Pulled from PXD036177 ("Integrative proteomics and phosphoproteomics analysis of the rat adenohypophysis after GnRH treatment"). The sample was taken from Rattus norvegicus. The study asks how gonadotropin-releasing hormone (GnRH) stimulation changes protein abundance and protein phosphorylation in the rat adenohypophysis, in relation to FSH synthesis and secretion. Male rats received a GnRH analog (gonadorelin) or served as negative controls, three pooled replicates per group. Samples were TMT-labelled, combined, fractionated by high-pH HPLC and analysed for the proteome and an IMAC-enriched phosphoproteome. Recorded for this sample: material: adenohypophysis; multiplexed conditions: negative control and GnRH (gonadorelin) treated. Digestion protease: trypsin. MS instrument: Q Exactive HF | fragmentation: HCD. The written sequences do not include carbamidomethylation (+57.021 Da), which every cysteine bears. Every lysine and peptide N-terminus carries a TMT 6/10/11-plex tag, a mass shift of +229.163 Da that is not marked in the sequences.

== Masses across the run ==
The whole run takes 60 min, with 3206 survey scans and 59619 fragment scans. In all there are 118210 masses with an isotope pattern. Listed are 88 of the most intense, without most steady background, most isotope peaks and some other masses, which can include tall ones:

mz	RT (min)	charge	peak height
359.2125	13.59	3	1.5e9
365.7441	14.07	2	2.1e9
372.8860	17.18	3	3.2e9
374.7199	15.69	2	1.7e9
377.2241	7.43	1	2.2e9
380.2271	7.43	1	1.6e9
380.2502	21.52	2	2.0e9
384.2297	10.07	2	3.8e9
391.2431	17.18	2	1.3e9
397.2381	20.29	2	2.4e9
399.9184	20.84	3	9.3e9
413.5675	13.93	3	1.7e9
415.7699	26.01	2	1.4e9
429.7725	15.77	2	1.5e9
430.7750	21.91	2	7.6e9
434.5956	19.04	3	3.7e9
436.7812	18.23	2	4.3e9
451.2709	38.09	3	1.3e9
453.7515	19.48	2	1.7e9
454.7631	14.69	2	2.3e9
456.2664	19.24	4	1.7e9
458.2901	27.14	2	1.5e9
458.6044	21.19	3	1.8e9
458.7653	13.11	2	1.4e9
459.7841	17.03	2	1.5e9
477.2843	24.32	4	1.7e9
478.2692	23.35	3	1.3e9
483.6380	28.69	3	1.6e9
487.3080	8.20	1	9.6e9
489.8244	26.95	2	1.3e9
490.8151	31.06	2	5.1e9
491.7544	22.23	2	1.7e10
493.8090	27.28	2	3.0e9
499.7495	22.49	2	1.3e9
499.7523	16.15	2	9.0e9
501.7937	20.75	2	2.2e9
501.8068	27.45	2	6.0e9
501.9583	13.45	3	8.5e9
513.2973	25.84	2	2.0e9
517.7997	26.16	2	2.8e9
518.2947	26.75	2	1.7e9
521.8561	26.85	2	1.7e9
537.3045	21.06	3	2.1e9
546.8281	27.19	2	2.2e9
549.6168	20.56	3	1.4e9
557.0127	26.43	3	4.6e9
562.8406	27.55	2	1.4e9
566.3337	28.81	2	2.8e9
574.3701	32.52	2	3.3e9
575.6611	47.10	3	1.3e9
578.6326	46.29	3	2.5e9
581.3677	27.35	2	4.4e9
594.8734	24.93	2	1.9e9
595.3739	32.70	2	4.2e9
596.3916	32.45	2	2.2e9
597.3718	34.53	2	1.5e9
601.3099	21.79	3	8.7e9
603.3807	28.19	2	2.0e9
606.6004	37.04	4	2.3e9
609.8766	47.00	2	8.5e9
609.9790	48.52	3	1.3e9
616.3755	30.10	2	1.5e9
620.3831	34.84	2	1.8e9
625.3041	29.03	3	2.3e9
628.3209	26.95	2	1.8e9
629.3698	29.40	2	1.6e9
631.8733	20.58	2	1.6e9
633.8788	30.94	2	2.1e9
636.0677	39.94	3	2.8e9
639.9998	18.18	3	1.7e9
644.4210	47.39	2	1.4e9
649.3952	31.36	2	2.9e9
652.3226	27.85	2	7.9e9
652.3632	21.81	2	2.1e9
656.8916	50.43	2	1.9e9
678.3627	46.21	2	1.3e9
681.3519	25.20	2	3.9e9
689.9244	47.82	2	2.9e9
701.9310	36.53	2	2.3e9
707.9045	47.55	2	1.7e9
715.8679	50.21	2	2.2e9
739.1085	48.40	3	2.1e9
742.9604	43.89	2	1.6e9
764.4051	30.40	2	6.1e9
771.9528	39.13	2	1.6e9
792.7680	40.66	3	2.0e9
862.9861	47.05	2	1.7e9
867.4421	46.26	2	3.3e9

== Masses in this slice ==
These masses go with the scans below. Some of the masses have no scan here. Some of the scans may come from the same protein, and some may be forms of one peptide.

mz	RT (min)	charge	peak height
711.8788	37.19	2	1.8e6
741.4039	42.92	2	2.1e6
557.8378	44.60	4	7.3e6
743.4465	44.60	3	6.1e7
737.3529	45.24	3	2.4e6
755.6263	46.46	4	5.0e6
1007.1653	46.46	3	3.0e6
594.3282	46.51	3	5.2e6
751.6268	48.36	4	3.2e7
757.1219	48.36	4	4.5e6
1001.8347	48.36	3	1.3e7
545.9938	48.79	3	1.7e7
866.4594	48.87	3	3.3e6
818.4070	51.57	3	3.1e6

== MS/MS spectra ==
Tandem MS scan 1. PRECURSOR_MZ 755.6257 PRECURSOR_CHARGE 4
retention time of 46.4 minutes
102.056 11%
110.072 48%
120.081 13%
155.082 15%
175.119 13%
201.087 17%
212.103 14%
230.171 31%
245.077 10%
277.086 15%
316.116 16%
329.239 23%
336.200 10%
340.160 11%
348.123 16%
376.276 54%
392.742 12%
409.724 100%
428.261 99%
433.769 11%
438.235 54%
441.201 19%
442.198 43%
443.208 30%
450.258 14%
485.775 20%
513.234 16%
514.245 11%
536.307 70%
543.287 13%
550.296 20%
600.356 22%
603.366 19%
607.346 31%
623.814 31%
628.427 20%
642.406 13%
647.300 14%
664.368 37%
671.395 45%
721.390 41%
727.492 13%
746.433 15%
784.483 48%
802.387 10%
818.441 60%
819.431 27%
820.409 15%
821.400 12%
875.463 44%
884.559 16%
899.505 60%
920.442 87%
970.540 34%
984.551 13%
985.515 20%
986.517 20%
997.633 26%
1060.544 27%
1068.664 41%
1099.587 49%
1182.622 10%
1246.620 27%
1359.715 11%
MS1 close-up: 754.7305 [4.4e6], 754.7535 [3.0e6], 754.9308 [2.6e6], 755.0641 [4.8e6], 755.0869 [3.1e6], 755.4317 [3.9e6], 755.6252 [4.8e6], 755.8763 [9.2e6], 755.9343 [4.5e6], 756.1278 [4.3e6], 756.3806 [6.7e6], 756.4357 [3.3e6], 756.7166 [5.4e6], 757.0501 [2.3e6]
Assignment: LQEALDAEM[Oxidation]LEDEAGVGGAGPGGACK (firm, 99%)
Fragment assignments:
mz,ion
376.28,y1
536.31,y2
607.35,y3
664.37,y4
721.39,y5
818.44,y6
409.72,y6^2
875.46,y7
438.24,y7^2
1060.54,y10
600.36,b3
671.40,b4
784.48,b5
899.51,b6
970.54,b7
1099.59,b8
1246.62,b9
1359.72,b10
1182.62,b9-CH4SO
155.08,int GP
201.09,int EA
212.10,int GPG
245.08,int ED
277.09,int EM[Oxidation]
316.12,int DAE
348.12,int AEM[Oxidation]
102.06,imm. E
230.17,intact tag

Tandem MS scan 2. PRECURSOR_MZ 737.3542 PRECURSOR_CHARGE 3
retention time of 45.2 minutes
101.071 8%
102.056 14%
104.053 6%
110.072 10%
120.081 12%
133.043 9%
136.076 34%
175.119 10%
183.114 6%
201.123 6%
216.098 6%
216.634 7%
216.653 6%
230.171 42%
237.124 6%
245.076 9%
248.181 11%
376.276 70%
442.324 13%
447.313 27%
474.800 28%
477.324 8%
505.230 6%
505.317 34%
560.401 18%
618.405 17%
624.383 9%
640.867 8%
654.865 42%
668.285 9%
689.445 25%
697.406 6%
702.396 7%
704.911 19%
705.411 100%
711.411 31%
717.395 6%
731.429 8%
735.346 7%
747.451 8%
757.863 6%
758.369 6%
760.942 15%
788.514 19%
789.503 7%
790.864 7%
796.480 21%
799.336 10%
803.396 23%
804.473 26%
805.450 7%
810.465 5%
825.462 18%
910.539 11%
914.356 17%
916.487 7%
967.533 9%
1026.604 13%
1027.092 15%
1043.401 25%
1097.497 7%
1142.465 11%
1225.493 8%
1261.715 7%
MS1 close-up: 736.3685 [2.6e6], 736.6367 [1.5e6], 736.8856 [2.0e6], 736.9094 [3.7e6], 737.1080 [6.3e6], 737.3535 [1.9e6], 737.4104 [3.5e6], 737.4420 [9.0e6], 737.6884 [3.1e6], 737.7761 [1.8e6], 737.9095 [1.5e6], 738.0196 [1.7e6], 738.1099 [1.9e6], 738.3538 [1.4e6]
Assignment: CDYMDEVTYGELEK (firm, 99%)
Fragment assignments:
mz,ion
376.28,y1
505.32,y2
618.41,y3
747.45,y4
804.47,y5
967.53,y6
505.23,b2
668.29,b3
799.34,b4
914.36,b5
1043.40,b6
1142.47,b7
1225.49,b8-H2O
102.06,imm. E
104.05,imm. M
133.04,imm. C(cam)
136.08,imm. Y
230.17,intact tag
Probably mixed in: FKVDSSGEIVELAK/3 at m/z 737.11, with y2 447.31, y3 560.40, y4 689.45, y5 788.51, y10 1261.72

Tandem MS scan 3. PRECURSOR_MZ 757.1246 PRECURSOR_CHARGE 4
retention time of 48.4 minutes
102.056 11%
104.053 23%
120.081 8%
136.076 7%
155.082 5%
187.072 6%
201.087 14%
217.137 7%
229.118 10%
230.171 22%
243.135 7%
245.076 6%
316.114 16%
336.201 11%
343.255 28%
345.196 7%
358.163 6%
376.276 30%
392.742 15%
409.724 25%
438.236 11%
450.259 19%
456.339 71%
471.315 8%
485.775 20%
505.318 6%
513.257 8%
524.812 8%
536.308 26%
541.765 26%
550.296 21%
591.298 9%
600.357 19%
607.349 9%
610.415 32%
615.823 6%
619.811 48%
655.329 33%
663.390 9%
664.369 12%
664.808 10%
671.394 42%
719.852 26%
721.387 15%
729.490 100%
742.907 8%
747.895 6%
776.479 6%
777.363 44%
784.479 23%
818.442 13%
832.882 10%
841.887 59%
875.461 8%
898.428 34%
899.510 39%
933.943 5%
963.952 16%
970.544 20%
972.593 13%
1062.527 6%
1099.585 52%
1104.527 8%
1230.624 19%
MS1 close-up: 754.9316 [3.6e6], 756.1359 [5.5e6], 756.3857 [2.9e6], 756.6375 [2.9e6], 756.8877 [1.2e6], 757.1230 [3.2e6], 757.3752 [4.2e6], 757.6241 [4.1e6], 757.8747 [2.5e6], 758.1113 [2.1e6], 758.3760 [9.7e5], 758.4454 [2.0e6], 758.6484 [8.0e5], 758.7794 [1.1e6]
Assignment: no reliable match

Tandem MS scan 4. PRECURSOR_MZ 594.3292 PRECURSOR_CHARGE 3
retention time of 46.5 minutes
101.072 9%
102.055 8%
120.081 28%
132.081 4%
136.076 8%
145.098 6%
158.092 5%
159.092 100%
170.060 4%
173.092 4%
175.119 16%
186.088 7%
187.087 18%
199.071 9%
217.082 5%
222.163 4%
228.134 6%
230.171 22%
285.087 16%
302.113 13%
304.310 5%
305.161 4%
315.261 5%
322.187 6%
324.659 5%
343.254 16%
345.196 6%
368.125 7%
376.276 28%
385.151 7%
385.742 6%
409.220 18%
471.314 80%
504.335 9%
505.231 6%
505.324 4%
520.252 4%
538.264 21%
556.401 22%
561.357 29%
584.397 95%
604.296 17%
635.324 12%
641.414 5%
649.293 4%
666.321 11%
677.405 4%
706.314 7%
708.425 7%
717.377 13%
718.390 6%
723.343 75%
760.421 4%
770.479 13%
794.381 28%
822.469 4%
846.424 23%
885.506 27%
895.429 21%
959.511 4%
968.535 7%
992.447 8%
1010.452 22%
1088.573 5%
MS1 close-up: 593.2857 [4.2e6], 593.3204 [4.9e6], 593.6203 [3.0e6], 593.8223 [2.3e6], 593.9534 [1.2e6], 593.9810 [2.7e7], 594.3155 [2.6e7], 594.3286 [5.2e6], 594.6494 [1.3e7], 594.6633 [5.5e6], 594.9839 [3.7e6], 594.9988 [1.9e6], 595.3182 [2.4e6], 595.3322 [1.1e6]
Assignment: N[Deamidated]CVIELNFGQK (firm, 99%)
Fragment assignments:
mz,ion
376.28,y1
504.34,y2
561.36,y3
708.43,y4
822.47,y5
345.20,b1
505.23,b2
604.30,b3
717.38,b4
846.42,b5
959.51,b6
101.07,imm. Q
102.06,imm. E
120.08,imm. F
230.17,intact tag

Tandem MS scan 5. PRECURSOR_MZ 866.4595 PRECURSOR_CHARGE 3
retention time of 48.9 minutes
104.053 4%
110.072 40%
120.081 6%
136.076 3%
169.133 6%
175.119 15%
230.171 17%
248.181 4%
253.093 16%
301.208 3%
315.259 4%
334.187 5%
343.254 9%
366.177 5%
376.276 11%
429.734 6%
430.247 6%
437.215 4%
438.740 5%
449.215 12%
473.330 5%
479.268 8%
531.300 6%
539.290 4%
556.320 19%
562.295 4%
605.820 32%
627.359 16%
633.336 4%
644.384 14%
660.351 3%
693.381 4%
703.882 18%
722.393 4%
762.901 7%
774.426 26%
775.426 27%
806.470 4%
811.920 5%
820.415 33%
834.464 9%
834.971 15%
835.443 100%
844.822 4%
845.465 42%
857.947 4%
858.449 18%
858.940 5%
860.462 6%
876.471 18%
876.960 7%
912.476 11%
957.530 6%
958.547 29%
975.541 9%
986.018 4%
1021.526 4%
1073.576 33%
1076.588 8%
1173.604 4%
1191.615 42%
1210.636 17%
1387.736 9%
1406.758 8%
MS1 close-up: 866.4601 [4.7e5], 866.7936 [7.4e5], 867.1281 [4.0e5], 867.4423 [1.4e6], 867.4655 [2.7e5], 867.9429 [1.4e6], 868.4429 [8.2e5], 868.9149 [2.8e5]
Assignment: AETLMTVTDPVHDIAFAPNLGR (firm, 99%)
Fragment assignments:
mz,ion
175.12,y1
556.32,y5
627.36,y6
774.43,y7
845.47,y8
958.55,y9
1073.58,y10
1210.64,y11
605.82,y11^2
1406.76,y13
703.88,y13^2
811.92,y15^2
301.21,b1
430.25,b2
531.30,b3
644.38,b4
775.43,b5
876.47,b6
975.54,b7
1076.59,b8
1191.62,b9
1387.74,b11
762.90,b12^2
820.42,b13^2
876.96,b14^2
912.48,b15^2
986.02,b16^2
1021.53,b17^2
539.29,y5-NH3
957.53,b7-H2O
1173.60,b9-H2O
860.46,precursor-H2O^3
253.09,int HD
334.19,int PVH
366.18,int HDI
437.22,int HDIA
449.22,int DPVH
562.30,int PVHDI
633.34,int PVHDIA
104.05,imm. M
110.07,imm. H
120.08,imm. F
230.17,intact tag

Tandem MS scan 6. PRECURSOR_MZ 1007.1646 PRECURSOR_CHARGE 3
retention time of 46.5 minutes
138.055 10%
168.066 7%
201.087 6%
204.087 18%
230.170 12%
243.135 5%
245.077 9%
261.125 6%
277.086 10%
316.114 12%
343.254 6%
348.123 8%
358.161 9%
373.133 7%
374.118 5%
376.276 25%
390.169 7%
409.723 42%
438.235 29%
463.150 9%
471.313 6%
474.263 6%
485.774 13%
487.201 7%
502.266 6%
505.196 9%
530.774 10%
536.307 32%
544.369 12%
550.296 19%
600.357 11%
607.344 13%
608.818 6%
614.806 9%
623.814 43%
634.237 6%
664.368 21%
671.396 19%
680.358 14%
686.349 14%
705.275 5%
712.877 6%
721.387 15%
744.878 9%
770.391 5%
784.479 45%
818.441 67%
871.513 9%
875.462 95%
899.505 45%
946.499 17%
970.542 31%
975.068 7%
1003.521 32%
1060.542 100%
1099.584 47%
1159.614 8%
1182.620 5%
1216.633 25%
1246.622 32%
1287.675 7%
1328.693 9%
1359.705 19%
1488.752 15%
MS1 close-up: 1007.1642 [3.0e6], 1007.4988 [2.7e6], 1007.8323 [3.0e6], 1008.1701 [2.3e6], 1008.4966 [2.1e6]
Same neutral mass as scan 1, in a different charge state and at about the same time. Recurring here: scan 1's y3, y4, y5, y6, y6^2, y7, y7^2 and y10.
Assignment: LQEALDAEM[Oxidation]LEDEAGVGGAGPGGACK (firm, 99%)
Fragment assignments:
mz,ion
376.28,y1
536.31,y2
607.34,y3
664.37,y4
721.39,y5
818.44,y6
409.72,y6^2
875.46,y7
438.24,y7^2
946.50,y8
1003.52,y9
502.27,y9^2
1060.54,y10
530.77,y10^2
1159.61,y11
1216.63,y12
608.82,y12^2
1287.68,y13
343.25,b1
471.31,b2
600.36,b3
671.40,b4
784.48,b5
899.51,b6
970.54,b7
1099.58,b8
1246.62,b9
1359.71,b10
1488.75,b11
1182.62,b9-CH4SO
871.51,a6
201.09,int EA
243.14,int LE
245.08,int ED
261.13,int M[Oxidation]L
277.09,int EM[Oxidation]
316.11,int DAE
348.12,int AEM[Oxidation]
358.16,int LED
373.13,int DEAG
374.12,int EDE
390.17,int EM[Oxidation]L
463.15,int DAEM[Oxidation]
487.20,int LEDE
505.20,int M[Oxidation]LED
230.17,intact tag

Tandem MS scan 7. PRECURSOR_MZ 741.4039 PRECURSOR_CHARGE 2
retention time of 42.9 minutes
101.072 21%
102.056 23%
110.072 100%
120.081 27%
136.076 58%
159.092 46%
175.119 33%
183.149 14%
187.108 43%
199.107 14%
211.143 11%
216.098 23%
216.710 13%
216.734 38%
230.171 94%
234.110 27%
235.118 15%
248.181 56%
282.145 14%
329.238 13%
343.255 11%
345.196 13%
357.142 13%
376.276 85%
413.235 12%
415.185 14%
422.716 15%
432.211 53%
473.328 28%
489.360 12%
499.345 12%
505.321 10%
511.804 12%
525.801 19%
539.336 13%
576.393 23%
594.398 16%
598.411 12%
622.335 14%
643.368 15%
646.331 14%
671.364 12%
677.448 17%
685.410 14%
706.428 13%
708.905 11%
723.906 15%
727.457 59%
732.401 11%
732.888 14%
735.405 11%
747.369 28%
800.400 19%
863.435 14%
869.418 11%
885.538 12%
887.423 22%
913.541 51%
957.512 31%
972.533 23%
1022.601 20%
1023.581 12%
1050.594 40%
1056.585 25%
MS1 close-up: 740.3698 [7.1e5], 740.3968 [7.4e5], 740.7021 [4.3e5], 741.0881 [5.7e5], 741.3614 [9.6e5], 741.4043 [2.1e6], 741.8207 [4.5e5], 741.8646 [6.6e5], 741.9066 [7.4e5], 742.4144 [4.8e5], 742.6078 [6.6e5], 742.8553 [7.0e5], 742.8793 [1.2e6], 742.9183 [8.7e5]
Assignment: VGLVEWHPTTN (firm, 99%)
Fragment assignments:
mz,ion
234.11,y2
432.21,y4
329.24,b1
499.35,b3
598.41,b4
727.46,b5
913.54,b6
1050.59,b7
525.80,b7^2
216.10,y2-H2O
415.19,y4-NH3
885.54,a6
1022.60,a7
732.40,precursor-H2O^2
732.89,precursor-NH3^2
102.06,imm. E
110.07,imm. H
159.09,imm. W
230.17,intact tag

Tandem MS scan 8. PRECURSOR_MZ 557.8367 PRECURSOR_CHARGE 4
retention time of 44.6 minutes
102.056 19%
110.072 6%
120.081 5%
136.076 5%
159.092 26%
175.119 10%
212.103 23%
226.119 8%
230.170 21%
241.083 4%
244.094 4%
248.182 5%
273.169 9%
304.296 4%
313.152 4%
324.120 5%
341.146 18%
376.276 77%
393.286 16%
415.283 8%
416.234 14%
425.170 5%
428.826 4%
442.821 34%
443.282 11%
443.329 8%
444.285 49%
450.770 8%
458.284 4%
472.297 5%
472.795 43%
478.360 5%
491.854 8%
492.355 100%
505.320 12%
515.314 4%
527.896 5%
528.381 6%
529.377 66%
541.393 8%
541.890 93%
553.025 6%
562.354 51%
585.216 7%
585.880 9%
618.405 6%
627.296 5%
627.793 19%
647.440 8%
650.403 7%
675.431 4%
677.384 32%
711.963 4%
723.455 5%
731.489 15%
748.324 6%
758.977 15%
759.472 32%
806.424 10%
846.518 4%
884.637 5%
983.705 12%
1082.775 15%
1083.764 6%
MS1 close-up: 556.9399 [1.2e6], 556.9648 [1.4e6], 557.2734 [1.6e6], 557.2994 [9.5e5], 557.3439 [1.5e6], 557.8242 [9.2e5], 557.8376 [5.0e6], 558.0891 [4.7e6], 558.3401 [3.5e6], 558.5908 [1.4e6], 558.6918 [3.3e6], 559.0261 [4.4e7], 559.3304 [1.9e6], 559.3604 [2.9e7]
Assignment: KVVVVVPNEEDWK (firm, 99%)
Fragment assignments:
mz,ion
376.28,y1
562.35,y2
677.38,y3
806.42,y4
393.29,b3^2
884.64,b4
442.82,b4^2
983.71,b5
492.36,b5^2
1082.78,b6
541.89,b6^2
647.44,b8^2
711.96,b9^2
273.17,y2-NH3^2
212.10,int PN
244.09,int NE
341.15,int PNE
585.22,int PNEED
102.06,imm. E
159.09,imm. W
230.17,intact tag

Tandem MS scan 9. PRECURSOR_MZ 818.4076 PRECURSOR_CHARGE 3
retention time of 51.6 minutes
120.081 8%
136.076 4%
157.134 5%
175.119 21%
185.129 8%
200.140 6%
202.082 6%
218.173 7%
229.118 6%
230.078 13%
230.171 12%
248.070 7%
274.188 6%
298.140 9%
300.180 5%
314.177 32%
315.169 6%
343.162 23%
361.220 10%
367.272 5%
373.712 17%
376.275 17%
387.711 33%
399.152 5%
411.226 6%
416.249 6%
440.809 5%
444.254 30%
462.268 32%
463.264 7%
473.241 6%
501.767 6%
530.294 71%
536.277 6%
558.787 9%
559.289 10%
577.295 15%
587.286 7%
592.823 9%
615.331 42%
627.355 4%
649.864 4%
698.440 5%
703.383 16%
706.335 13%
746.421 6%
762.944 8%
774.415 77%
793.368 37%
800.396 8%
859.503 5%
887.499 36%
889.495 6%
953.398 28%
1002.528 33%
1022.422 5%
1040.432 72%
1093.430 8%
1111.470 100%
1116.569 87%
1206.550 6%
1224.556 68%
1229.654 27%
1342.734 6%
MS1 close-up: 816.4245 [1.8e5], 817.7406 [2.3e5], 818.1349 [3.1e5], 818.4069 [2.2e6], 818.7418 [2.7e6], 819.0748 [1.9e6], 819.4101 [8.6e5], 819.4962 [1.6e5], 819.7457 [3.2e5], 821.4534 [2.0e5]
Assignment: WNPFIDNIIASCSEDTSVR (firm, 99%)
Fragment assignments:
mz,ion
175.12,y1
274.19,y2
361.22,y3
462.27,y4
577.30,y5
706.34,y6
793.37,y7
953.40,y8
1040.43,y9
1111.47,y10
1224.56,y11
416.25,b1
530.29,b2
774.42,b4
887.50,b5
1002.53,b6
1116.57,b7
1229.65,b8
1342.73,b9
444.25,y4-H2O
559.29,y5-H2O
1022.42,y9-H2O
1206.55,y11-H2O
746.42,a4
859.50,a5
157.13,int IA-CO
185.13,int IA
202.08,int DN-CO
229.12,int ID
230.08,int DN
248.07,int SC
343.16,int IDN
473.24,int PFID
587.29,int PFIDN
120.08,imm. F
230.17,intact tag

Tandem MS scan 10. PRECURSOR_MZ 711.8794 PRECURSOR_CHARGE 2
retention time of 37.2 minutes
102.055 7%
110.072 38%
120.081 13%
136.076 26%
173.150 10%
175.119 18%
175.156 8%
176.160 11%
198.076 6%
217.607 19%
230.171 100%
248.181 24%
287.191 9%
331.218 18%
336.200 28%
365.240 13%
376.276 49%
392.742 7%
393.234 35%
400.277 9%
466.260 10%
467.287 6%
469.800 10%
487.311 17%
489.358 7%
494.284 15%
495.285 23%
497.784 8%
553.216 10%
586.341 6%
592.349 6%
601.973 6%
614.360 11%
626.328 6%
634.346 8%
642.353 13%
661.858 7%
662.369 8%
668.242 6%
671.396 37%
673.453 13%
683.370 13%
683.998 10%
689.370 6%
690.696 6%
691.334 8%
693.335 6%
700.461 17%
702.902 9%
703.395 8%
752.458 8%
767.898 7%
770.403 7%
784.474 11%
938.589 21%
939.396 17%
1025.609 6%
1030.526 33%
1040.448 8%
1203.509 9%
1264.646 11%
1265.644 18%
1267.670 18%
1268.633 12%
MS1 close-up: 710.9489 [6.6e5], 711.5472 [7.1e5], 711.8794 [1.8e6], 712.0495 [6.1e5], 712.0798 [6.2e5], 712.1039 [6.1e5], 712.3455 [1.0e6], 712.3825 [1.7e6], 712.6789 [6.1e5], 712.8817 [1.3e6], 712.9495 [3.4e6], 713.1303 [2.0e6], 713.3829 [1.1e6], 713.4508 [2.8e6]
Assignment: YPYSCFK (good, 95%)
Fragment assignments:
mz,ion
376.28,y1
683.37,y3
770.40,y4
1030.53,y6
393.23,b1
365.24,a1
120.08,imm. F
136.08,imm. Y
230.17,intact tag

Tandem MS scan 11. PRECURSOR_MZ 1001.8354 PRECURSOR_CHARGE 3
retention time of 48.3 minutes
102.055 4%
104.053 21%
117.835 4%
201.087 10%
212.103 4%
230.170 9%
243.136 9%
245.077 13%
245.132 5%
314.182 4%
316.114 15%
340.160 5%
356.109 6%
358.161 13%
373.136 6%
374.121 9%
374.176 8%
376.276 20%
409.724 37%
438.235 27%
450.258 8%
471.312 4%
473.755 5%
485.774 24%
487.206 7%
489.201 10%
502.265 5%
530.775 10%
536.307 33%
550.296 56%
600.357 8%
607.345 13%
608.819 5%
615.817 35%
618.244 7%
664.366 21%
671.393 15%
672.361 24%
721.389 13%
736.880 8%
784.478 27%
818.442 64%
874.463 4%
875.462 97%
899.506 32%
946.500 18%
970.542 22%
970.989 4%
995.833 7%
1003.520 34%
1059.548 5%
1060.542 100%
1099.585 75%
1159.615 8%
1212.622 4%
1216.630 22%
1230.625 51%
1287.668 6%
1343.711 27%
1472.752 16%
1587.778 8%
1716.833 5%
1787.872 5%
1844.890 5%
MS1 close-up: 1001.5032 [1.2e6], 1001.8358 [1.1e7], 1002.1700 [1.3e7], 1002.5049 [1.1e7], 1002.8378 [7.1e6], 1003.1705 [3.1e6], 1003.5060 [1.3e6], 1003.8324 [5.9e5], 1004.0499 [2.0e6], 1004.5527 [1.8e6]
Relative to scan 6, the neutral mass is about 15.99 Da lighter. Recurring here: scan 6's y9, y9^2, y10, y10^2, y11, y12, y12^2 and y13. Shifted by that mass: that scan's b9 to 1230.63, b10 to 1343.71, b11 to 1472.75.
Assignment: LQEALDAEMLEDEAGVGGAGPGGACK (firm, 99%)
Fragment assignments:
mz,ion
376.28,y1
536.31,y2
607.35,y3
664.37,y4
721.39,y5
818.44,y6
409.72,y6^2
875.46,y7
438.24,y7^2
946.50,y8
473.76,y8^2
1003.52,y9
502.27,y9^2
1060.54,y10
530.78,y10^2
1159.62,y11
1216.63,y12
608.82,y12^2
1287.67,y13
471.31,b2
600.36,b3
671.39,b4
784.48,b5
899.51,b6
970.54,b7
1099.59,b8
1230.63,b9
1343.71,b10
1472.75,b11
1587.78,b12
1716.83,b13
1787.87,b14
1844.89,b15
1212.62,b9-H2O
995.83,precursor-H2O^3
201.09,int EA
212.10,int GPG
243.14,int LE
245.08,int ED
245.13,int ML
316.11,int DAE
356.11,int EDE-H2O
358.16,int LED
373.14,int DEAG
374.12,int EDE
374.18,int EML
487.21,int LEDE
489.20,int MLED
102.06,imm. E
104.05,imm. M
230.17,intact tag

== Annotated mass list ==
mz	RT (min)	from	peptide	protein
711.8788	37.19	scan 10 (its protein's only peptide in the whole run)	YPYSCFK	Taf2 (rests on one peptide)
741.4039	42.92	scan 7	VGLVEWHPTTN	Coro2b
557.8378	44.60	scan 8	KVVVVVPNEEDWK	Hnrnpul2
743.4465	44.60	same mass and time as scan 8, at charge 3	KVVVVVPNEEDWK	Hnrnpul2
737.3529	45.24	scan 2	CDYMDEVTYGELEK	Hnrnpul2
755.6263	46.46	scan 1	LQEALDAEM[Oxidation]LEDEAGVGGAGPGGACK	Hnrnpul2
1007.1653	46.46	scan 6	LQEALDAEM[Oxidation]LEDEAGVGGAGPGGACK	Hnrnpul2
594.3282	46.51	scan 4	N[Deamidated]CVIELNFGQK	Hnrnpul2
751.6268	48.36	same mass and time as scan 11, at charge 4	LQEALDAEMLEDEAGVGGAGPGGACK	Hnrnpul2
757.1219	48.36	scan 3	unlabelled	-
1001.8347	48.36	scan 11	LQEALDAEMLEDEAGVGGAGPGGACK	Hnrnpul2
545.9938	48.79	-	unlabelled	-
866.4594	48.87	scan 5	AETLMTVTDPVHDIAFAPNLGR	Nucleoporin SEH1 (A6IXW2)
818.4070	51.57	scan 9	WNPFIDNIIASCSEDTSVR	Coro2b

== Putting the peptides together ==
- Scans 1, 2, 4, 6, 8 and 11: 4 peptides of Heterogeneous nuclear ribonucleoprotein U-like protein 2 (Hnrnpul2, A6HZV0). These scans cover residues 33-58, 418-428, 569-581 and 613-626 of its 758 residues.
- Scans 7 and 9: 2 peptides of Coronin (Coro2b, F1LMV9). These scans cover residues 95-113 and 140-150 of its 480 residues.